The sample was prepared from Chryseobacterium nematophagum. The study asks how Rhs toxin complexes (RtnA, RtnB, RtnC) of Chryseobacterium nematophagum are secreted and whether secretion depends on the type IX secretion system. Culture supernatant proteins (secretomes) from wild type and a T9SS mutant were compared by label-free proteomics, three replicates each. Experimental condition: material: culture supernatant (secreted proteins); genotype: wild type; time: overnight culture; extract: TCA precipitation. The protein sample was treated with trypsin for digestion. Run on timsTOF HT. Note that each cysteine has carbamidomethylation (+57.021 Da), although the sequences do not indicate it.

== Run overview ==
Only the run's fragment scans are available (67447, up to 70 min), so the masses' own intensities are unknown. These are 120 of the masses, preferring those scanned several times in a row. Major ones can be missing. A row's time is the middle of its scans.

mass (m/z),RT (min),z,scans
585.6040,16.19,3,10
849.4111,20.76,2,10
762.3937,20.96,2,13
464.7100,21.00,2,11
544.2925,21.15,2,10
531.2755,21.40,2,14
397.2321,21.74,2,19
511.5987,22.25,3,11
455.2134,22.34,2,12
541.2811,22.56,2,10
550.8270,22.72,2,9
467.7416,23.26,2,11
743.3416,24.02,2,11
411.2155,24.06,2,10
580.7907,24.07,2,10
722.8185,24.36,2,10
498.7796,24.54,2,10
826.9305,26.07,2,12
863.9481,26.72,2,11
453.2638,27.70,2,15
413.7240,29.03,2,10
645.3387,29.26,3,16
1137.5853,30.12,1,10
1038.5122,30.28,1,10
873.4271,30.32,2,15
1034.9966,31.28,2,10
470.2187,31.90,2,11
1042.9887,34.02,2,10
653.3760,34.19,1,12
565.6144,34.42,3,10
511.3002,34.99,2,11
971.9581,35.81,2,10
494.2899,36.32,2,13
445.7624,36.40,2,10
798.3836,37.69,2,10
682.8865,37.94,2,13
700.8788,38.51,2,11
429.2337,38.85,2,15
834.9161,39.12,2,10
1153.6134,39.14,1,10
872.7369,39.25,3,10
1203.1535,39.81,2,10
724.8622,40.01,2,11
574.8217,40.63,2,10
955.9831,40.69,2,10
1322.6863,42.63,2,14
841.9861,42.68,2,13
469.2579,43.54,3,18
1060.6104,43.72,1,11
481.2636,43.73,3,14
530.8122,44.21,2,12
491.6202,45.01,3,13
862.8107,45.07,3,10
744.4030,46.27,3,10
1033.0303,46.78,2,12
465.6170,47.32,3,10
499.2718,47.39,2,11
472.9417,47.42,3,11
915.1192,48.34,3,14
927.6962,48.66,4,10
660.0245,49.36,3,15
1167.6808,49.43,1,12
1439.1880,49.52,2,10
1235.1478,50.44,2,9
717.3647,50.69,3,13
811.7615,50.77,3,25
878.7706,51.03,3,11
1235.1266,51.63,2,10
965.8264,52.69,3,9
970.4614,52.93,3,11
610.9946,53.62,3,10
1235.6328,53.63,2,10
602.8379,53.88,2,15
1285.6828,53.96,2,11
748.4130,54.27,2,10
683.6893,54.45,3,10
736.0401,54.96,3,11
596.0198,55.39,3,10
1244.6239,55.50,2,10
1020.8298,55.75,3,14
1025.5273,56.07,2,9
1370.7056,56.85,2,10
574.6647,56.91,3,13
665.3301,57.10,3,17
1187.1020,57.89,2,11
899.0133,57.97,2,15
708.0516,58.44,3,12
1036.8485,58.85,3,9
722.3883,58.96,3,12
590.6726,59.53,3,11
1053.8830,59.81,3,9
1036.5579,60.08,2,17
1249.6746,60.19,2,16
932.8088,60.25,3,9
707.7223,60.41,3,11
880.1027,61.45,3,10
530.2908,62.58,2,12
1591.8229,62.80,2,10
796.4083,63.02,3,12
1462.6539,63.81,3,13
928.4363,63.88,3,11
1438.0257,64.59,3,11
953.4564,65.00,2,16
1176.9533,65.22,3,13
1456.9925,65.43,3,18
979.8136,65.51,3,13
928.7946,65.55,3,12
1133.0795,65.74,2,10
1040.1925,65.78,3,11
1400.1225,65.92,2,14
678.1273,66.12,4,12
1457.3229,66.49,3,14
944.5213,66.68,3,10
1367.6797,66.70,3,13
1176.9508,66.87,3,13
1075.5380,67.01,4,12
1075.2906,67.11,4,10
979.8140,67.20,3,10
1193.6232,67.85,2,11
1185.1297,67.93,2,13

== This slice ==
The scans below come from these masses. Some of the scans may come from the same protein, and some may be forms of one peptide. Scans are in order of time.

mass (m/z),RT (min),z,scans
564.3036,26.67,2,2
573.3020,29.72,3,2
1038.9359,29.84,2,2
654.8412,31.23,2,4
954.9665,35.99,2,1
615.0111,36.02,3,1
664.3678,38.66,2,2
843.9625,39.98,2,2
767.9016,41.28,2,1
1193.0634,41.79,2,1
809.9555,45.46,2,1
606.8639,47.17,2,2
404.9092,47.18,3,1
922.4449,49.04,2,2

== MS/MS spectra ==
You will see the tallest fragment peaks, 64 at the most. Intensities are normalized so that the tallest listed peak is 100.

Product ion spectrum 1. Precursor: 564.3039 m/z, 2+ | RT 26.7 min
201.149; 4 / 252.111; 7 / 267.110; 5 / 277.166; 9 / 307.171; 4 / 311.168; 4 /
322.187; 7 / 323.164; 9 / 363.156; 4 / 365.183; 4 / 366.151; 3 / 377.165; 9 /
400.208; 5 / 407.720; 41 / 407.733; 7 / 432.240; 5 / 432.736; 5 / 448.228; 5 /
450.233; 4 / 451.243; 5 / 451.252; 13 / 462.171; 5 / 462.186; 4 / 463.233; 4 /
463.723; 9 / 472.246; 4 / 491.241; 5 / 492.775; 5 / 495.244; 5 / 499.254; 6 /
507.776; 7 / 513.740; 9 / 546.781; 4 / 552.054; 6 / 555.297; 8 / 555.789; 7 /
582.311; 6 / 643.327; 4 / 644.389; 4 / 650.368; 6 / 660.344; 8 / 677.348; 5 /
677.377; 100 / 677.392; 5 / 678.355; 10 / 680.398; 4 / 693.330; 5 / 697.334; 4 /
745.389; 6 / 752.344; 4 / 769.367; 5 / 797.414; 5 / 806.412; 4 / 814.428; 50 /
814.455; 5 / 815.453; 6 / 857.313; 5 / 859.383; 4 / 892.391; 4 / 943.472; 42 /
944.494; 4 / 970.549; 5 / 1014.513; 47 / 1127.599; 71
Fragment annotation:
y2	322.187
y5	677.377
y6	814.428
y6²⁺	407.720
y7	943.472
y7²⁺	472.246
y8	1014.513
b6	678.355
b7	806.412
y6-NH3	797.414
y7-H2O²⁺	463.233
y7-NH3²⁺	463.723
y8-NH3²⁺	499.254
b6-H2O	660.344
precursor-H2O²⁺	555.297
precursor-NH3²⁺	555.789
precursor	1127.599
int. HN	252.111
int. EH	267.110
Interpretation: LAEHNLQFR
ID confidence: secure, 99%
Source protein: Glycosyl hydrolase (D1632_09345, A0A3M7LE84)

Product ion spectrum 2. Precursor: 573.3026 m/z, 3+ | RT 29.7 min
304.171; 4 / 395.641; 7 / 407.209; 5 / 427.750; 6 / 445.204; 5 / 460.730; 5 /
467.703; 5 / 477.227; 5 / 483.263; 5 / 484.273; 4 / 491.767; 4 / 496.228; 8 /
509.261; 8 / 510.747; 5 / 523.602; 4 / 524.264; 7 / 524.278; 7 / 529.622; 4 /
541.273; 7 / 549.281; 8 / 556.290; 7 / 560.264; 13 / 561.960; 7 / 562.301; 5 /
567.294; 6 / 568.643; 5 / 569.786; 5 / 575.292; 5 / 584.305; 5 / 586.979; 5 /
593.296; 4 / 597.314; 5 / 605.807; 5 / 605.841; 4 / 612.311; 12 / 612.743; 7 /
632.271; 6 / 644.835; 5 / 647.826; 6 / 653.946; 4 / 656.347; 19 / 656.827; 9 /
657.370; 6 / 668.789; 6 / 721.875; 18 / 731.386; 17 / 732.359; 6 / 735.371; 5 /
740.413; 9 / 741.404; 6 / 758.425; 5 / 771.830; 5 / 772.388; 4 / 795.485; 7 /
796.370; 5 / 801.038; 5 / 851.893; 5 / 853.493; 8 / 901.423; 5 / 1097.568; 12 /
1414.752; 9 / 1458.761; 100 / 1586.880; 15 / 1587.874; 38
Fragment annotation:
y4	541.273
y5	612.311
y6	740.413
y7	853.493
y8²⁺	491.767
y9	1097.568
y9²⁺	549.281
y11²⁺	656.347
y12	1458.761
y13	1586.880
y13³⁺	529.622
b3	407.209
y8-NH3²⁺	483.263
y10-NH3²⁺	597.314
y11-NH3²⁺	647.826
b11-H2O²⁺	644.835
precursor-H2O³⁺	567.294
Interpretation: MKFTIDEIKAEHQK
ID confidence: secure, 99%
Source protein: DUF1398 domain-containing protein (D1631_09055, A0A3M7TIM4)

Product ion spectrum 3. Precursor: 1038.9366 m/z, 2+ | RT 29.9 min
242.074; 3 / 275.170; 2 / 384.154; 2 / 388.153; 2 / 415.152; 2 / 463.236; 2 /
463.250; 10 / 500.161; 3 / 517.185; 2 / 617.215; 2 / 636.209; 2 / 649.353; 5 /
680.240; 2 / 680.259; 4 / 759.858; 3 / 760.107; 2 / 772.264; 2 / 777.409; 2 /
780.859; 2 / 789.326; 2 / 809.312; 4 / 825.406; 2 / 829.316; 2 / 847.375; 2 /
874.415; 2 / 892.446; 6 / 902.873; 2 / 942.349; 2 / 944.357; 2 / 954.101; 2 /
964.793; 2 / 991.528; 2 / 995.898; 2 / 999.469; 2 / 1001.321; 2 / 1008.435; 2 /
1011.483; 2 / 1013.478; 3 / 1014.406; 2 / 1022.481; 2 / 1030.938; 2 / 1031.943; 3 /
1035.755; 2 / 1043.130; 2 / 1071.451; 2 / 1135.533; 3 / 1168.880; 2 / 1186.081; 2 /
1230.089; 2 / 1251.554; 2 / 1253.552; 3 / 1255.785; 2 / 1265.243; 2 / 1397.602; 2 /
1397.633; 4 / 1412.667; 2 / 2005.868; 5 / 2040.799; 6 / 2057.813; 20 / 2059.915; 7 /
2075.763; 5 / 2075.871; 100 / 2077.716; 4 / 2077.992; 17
Fragment annotation:
y3	275.170
y5	463.250
y7	649.353
y8	777.409
y9	892.446
y11	1135.533
y13	1397.633
y14²⁺	780.859
b4	388.153
b5	517.185
b6	680.259
b8	942.349
y9-H2O	874.415
b5-NH3	500.161
b7-H2O	809.312
Interpretation: DGNTEYFDNEDQSVSTGAK
ID confidence: secure, 99%
Source protein: DUF1398 domain-containing protein (D1631_09055, A0A3M7TIM4)

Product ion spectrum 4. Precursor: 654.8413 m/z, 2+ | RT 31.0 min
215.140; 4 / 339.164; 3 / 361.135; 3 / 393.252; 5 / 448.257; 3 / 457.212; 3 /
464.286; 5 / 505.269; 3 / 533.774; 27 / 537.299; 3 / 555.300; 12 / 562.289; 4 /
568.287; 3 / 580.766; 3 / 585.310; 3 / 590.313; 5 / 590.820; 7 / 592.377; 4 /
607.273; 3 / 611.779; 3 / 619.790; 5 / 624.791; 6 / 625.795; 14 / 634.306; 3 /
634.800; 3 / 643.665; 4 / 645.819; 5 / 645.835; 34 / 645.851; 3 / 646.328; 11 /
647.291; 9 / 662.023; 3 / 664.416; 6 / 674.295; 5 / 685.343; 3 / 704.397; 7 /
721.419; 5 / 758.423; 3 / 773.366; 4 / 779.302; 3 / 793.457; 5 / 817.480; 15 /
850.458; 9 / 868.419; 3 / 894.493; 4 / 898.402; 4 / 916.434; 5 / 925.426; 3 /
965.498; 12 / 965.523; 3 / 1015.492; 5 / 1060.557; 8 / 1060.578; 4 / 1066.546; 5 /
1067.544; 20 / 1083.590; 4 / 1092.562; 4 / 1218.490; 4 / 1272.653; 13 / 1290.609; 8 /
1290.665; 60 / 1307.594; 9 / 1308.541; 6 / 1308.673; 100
Fragment annotation:
y3	393.252
y4	464.286
y5	592.377
y6	721.419
y7	850.458
y8	965.498
y9	1066.546
y9²⁺	533.774
y10²⁺	590.313
b8	916.434
b9	1015.492
y6-NH3	704.397
b8-H2O	898.402
a2	215.140
precursor-H2O²⁺	645.835
precursor-NH3²⁺	646.328
precursor	1308.673
Interpretation: ELTDEEKAVFK
ID confidence: secure, 99%
Source protein: Ribonucleoside-diphosphate reductase subunit alpha (D1631_06770, A0A3M7THH3)

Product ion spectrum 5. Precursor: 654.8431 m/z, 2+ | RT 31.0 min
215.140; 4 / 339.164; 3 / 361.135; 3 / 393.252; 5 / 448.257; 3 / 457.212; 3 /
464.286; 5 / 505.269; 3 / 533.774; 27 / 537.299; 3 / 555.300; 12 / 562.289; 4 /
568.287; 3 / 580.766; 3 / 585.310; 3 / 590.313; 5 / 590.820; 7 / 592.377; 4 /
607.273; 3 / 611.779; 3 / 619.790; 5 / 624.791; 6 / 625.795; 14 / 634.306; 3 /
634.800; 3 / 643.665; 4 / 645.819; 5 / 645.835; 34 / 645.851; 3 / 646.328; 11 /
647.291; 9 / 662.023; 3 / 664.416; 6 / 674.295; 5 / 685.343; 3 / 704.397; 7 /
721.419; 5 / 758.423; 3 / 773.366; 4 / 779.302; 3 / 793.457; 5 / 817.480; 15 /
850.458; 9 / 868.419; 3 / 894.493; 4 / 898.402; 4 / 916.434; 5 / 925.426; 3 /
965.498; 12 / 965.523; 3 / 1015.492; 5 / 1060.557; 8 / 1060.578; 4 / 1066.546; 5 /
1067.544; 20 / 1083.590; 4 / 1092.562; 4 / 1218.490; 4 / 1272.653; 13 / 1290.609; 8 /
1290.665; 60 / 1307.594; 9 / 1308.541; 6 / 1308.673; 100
The same precursor as scan 4 and at about the same time. Recurring here: that scan's y4, y5, y6, y7, y8, y9, y9²⁺ and y10²⁺.
Fragment annotation:
y3	393.252
y4	464.286
y5	592.377
y6	721.419
y7	850.458
y8	965.498
y9	1066.546
y9²⁺	533.774
y10²⁺	590.313
b8	916.434
b9	1015.492
y6-NH3	704.397
b8-H2O	898.402
a2	215.140
precursor-H2O²⁺	645.835
precursor-NH3²⁺	646.328
precursor	1308.673
Interpretation: ELTDEEKAVFK
ID confidence: secure, 99%
Source protein: Ribonucleoside-diphosphate reductase subunit alpha (D1631_06770, A0A3M7THH3)

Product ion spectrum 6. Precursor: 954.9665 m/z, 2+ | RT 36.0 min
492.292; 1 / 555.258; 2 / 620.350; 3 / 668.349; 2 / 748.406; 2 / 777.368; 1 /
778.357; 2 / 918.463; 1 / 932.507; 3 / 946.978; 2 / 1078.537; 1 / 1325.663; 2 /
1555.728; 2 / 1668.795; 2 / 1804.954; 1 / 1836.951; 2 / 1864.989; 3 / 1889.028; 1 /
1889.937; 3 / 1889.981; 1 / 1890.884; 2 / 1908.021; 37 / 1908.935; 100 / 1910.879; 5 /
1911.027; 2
Fragment annotation:
y4	555.258
y5	668.349
b4	492.292
b5	620.350
b6	748.406
Interpretation: LQLHQQGGTDYLTFCK
ID confidence: probable, 90%
Source protein: DUF1398 domain-containing protein (D1631_09055, A0A3M7TIM4)

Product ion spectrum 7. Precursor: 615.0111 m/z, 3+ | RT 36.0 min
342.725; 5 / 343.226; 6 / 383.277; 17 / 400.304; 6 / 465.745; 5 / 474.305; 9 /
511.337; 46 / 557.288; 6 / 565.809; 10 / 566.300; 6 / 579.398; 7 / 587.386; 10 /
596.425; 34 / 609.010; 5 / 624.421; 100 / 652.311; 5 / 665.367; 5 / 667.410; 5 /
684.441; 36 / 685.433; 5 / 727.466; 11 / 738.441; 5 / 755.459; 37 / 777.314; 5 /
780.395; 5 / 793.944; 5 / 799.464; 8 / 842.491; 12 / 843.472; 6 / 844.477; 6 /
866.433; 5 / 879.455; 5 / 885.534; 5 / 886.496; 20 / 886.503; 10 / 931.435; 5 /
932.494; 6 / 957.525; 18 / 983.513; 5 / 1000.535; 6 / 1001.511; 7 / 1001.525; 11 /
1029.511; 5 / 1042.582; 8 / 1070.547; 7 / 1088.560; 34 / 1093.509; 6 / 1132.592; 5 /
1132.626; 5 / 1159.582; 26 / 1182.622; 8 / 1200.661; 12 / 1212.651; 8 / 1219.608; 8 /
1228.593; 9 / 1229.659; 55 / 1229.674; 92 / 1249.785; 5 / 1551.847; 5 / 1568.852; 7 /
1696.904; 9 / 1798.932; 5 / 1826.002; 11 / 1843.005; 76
Fragment annotation:
y4	474.305
y5	587.386
y6	684.441
y6²⁺	342.725
y7	799.464
y8	886.503
y9	1001.525
y10	1088.560
y11	1219.608
b3	383.277
b4	511.337
b5	624.421
b6	755.459
b7	842.491
b8	957.525
b10	1159.582
b14	1568.852
b15	1696.904
y6-NH3	667.410
y9-H2O	983.513
y10-H2O	1070.547
b6-NH3	738.441
a5	596.425
a6	727.466
precursor-H2O³⁺	609.010
precursor	1843.005
Interpretation: RLIQLMSDSDPLKAQK
ID confidence: secure, 99%
Source protein: VOC family protein (D1632_12800, A0A3M7L7A8)

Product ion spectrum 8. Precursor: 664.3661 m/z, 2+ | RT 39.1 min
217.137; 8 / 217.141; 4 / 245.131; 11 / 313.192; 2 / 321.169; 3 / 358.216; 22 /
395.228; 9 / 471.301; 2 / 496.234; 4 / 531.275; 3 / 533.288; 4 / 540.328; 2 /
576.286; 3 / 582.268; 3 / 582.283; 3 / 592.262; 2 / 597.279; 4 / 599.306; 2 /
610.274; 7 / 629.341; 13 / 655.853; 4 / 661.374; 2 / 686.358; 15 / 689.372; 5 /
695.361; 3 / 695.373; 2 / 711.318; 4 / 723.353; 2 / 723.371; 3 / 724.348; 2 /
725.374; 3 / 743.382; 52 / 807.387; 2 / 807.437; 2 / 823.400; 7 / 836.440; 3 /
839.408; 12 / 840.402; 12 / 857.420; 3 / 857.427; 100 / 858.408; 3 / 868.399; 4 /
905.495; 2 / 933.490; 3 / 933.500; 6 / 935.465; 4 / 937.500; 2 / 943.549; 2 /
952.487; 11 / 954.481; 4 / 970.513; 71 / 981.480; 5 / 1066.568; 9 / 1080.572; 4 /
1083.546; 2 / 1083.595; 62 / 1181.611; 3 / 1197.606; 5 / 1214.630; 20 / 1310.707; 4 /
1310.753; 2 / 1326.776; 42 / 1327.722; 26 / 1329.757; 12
Fragment annotation:
y3	395.228
y5	629.341
y6	686.358
y7	743.382
y8	857.427
y9	970.513
y10	1083.595
y11	1214.630
b2	245.131
b3	358.216
b4	471.301
b9	933.500
b10	1080.572
b11	1181.611
y7-H2O	725.374
y8-H2O	839.408
y8-NH3	840.402
y9-H2O	952.487
y10-NH3	1066.568
y10-H2O²⁺	533.288
y11-NH3	1197.606
y11-NH3²⁺	599.306
a2	217.137
precursor-NH3²⁺	655.853
precursor	1327.722
Interpretation: LMLLNGGPHFTK
ID confidence: secure, 99%
Source protein: VOC family protein (D1632_12800, A0A3M7L7A8)

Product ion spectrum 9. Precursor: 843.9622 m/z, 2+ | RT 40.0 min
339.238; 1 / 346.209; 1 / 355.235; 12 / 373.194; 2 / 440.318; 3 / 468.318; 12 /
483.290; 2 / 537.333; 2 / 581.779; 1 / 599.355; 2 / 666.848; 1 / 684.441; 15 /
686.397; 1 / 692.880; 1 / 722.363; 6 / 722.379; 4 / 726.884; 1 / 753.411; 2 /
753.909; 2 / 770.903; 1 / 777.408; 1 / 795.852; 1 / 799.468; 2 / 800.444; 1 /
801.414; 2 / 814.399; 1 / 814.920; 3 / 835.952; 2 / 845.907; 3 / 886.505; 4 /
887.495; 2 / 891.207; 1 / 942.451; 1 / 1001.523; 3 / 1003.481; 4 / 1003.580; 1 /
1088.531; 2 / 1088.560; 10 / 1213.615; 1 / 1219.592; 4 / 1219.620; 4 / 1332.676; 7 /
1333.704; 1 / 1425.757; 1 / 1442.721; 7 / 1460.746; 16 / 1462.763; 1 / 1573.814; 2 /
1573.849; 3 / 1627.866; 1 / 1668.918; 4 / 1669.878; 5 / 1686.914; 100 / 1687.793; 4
Against scan 7, this peptide measures about 156.10 Da lighter. Shared peaks include scan 7's y6, y7, y8, y9, y10 and y11. Moved by the same mass: scan 7's b4 to 355.235 (b3 here), b5 to 468.318 (b4 here), b6 to 599.355 (b5 here), b7 to 686.397 (b6 here), b8 to 801.414 (b7 here).
Fragment annotation:
y3	346.209
y6	684.441
y7	799.468
y8	886.505
y9	1001.523
y10	1088.560
y11	1219.592
y12	1332.676
y12²⁺	666.848
y13	1460.746
y14	1573.814
b3	355.235
b4	468.318
b5	599.355
b6	686.397
b7	801.414
b9	1003.481
b11	1213.615
b14²⁺	770.903
y13-H2O	1442.721
y13-NH3²⁺	722.363
precursor	1686.914
int. PLK	339.238
Interpretation: LIQLMSDSDPLKAQK
ID confidence: secure, 99%
Source protein: VOC family protein (D1632_12800, A0A3M7L7A8)

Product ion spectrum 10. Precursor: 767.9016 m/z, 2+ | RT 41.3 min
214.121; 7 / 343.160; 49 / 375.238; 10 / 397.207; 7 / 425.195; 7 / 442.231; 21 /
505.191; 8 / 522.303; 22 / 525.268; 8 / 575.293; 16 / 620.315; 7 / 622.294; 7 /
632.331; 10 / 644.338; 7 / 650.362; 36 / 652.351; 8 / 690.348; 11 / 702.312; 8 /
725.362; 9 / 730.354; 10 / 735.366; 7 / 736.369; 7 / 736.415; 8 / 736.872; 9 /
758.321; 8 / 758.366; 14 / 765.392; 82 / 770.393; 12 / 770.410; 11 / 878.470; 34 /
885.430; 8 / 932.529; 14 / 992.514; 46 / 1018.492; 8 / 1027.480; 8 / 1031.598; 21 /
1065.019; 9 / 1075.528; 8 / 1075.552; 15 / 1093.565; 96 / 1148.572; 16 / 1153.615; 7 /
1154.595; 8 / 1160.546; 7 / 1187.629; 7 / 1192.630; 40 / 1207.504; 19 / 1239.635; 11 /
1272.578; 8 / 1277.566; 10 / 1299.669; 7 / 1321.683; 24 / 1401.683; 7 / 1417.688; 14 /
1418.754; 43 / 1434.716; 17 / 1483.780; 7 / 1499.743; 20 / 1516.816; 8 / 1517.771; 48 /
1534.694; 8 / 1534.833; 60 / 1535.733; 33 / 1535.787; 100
Fragment annotation:
y3	375.238
y4	522.303
y5	650.362
y6	765.392
y7	878.470
y8	992.514
y9	1093.565
y10	1192.630
y11	1321.683
b2	214.121
b3	343.160
b4	442.231
b7	770.410
b8	885.430
b10	1160.546
y9-H2O	1075.552
y12-H2O	1417.688
b4-NH3	425.195
b5-H2O	525.268
Interpretation: VNEVTNLDQFTVR
ID confidence: secure, 99%
Source protein: DUF1398 domain-containing protein (D1631_09055, A0A3M7TIM4)

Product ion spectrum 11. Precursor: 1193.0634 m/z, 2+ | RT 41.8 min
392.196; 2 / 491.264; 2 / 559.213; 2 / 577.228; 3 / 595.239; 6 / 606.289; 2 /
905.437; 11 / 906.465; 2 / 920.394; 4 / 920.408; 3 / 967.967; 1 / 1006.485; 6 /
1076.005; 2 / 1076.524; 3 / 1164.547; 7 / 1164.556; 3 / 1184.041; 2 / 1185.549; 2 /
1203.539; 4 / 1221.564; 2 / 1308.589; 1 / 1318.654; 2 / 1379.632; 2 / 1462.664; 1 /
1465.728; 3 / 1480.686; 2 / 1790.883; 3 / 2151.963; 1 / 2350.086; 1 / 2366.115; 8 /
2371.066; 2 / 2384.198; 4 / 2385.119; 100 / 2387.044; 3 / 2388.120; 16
Fragment annotation:
y3	392.196
y4	491.264
y5	606.289
y8	905.437
y9	1006.485
y11	1164.556
y14	1465.728
y17	1790.883
y19²⁺	967.967
y21²⁺	1076.005
b6	595.239
b9	920.394
b12	1221.564
b13	1308.589
b14	1379.632
b15	1480.686
b6-H2O	577.228
b12-H2O	1203.539
b15-H2O	1462.664
precursor-H2O²⁺	1184.041
precursor	2385.119
Interpretation: SFTDGSPDITTVSATPTTDVMNK
ID confidence: secure, 99%
Source protein: G-D-S-L family lipolytic protein (D1632_02815, A0A3M7LH98)

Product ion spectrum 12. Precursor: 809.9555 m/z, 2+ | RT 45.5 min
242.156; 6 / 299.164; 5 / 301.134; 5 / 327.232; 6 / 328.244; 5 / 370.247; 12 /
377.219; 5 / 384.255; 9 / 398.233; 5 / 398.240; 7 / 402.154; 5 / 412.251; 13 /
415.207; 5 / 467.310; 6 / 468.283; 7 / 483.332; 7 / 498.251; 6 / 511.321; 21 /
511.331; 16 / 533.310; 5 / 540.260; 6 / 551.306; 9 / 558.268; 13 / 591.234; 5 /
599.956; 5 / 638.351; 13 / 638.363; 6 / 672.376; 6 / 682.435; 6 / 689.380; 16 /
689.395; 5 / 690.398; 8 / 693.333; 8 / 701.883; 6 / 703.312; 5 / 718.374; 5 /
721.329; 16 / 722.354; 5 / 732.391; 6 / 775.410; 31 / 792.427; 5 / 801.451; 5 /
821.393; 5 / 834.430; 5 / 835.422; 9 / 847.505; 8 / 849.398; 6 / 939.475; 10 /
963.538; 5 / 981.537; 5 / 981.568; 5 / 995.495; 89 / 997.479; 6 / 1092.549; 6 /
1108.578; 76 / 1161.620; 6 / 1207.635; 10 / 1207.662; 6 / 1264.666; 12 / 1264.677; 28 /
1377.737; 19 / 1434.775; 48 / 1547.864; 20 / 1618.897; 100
Fragment annotation:
y5	638.351
y6	775.410
y8	995.495
y8²⁺	498.251
y9	1108.578
y10	1207.635
y11	1264.666
y12²⁺	689.380
y13	1434.775
y14	1547.864
b5	412.251
b6	511.321
y3-H2O	370.247
y4-H2O	533.310
b10-H2O	963.538
a6	483.332
precursor	1618.897
Interpretation: ALGLGVLGYHSYLQK
ID confidence: secure, 99%
Source protein: Ribonucleoside-diphosphate reductase subunit alpha (D1631_06770, A0A3M7THH3)

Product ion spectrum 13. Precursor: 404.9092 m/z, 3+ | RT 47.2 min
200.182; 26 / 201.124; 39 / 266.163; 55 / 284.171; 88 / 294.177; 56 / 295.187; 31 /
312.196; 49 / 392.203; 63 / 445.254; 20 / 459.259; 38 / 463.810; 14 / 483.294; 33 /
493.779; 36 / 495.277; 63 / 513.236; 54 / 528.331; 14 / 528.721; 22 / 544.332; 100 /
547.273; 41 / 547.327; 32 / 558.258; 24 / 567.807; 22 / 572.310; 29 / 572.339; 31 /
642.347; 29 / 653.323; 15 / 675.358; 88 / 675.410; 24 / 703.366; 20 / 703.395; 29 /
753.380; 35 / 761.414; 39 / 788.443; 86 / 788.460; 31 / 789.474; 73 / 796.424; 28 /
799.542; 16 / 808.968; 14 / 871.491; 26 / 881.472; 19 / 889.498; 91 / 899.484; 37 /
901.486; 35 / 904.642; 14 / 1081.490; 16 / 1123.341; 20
Fragment annotation:
y2	284.171
y4	544.332
y5	675.358
y6	788.443
y7	889.498
y7²⁺	445.254
y8²⁺	493.779
y2-H2O	266.163
y7-H2O	871.491
int. LMF	392.203
Interpretation: IIPTLMFIHK
ID confidence: secure, 99%
Source protein: VOC family protein (D1632_12800, A0A3M7L7A8)

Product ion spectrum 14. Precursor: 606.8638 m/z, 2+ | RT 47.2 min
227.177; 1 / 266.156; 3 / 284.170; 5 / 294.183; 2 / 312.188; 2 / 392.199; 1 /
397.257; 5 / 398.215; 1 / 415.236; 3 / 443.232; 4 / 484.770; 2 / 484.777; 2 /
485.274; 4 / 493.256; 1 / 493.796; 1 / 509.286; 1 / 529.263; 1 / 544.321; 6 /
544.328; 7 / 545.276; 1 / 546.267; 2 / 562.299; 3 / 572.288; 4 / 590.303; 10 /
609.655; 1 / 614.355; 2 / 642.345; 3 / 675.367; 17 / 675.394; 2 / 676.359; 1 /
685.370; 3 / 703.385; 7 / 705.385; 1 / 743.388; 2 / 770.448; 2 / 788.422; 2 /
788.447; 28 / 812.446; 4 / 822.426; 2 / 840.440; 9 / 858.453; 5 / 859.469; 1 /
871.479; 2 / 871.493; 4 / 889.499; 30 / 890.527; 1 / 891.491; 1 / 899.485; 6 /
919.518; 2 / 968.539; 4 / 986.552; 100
Same neutral mass as scan 13, in a different charge state and at about the same time. The peaks in common include scan 13's y2, y4, y5, y6 and y7.
Fragment annotation:
y2	284.170
y3	397.257
y4	544.321
y5	675.367
y6	788.447
y7	889.499
y8	986.552
b2	227.177
y7-H2O	871.479
y8-H2O	968.539
y8-H2O²⁺	484.770
y8-NH3²⁺	485.274
int. LMF	392.199
int. PTLM	443.232
int. MFIH	529.263
int. PTLMF	590.303
int. PTLMFI	703.385
Interpretation: IIPTLMFIHK
ID confidence: secure, 99%
Source protein: VOC family protein (D1632_12800, A0A3M7L7A8)

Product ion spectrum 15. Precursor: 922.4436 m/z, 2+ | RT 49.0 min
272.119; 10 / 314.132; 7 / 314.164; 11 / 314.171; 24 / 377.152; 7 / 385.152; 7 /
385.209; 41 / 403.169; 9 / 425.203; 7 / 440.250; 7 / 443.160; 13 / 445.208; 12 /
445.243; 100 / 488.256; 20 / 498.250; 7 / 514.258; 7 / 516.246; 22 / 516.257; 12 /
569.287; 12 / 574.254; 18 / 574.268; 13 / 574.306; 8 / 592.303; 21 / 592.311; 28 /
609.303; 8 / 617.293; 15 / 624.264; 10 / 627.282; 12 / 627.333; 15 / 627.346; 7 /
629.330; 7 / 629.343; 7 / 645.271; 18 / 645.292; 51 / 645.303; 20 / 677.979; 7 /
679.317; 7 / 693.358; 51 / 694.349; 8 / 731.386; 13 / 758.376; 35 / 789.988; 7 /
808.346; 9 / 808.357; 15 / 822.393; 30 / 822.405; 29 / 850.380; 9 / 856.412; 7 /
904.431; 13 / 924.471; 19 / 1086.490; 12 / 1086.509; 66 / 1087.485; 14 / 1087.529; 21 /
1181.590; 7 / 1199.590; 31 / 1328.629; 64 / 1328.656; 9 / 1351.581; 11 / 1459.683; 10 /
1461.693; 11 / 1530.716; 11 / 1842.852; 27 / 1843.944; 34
Fragment annotation:
y4	445.243
y5	592.311
y6	693.358
y7	822.405
y9	1086.509
y10	1199.590
y11	1328.629
y12	1459.683
y13	1530.716
b3	314.171
b4	385.209
b5	516.246
b6	645.292
b7	758.376
y5-H2O	574.306
y10-H2O	1181.590
b6-H2O	627.282
a5	488.256
a6	617.293
Interpretation: ALEAMELYTETFPNSK
ID confidence: secure, 99%
Source protein: VOC family protein (D1632_12800, A0A3M7L7A8)

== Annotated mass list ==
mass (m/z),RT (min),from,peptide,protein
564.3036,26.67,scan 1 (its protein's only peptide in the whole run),LAEHNLQFR,Glycosyl hydrolase (A0A3M7LE84) (rests on one peptide)
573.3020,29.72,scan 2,MKFTIDEIKAEHQK,DUF1398 domain-containing protein (A0A3M7TIM4)
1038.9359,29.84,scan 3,DGNTEYFDNEDQSVSTGAK,DUF1398 domain-containing protein (A0A3M7TIM4)
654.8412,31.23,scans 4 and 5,ELTDEEKAVFK,Ribonucleoside-diphosphate reductase subunit alpha (A0A3M7THH3)
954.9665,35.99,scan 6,LQLHQQGGTDYLTFCK,DUF1398 domain-containing protein (A0A3M7TIM4)
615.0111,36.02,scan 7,RLIQLMSDSDPLKAQK,VOC family protein (A0A3M7L7A8)
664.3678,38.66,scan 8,LMLLNGGPHFTK,VOC family protein (A0A3M7L7A8)
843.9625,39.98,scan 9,LIQLMSDSDPLKAQK,VOC family protein (A0A3M7L7A8)
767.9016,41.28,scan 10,VNEVTNLDQFTVR,DUF1398 domain-containing protein (A0A3M7TIM4)
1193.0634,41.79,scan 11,SFTDGSPDITTVSATPTTDVMNK,G-D-S-L family lipolytic protein (A0A3M7LH98)
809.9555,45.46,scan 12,ALGLGVLGYHSYLQK,Ribonucleoside-diphosphate reductase subunit alpha (A0A3M7THH3)
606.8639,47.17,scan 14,IIPTLMFIHK,VOC family protein (A0A3M7L7A8)
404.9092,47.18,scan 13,IIPTLMFIHK,VOC family protein (A0A3M7L7A8)
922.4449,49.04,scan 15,ALEAMELYTETFPNSK,VOC family protein (A0A3M7L7A8)

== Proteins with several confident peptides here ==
- Scans 2, 3, 6 and 10: 4 peptides of DUF1398 domain-containing protein (D1631_09055, A0A3M7TIM4). These scans cover residues 1-14, 42-60 and 66-94 of its 131 residues.
- Scans 4, 5 and 12: 2 peptides of Ribonucleoside-diphosphate reductase subunit alpha (D1631_06770, A0A3M7THH3). These scans cover residues 323-337 and 463-473 of its 552 residues.
- Scans 7, 8, 9, 13, 14 and 15: 5 peptides of VOC family protein (D1632_12800, A0A3M7L7A8). These scans cover residues 47-58, 124-133, 138-153 and 251-266 of its 288 residues.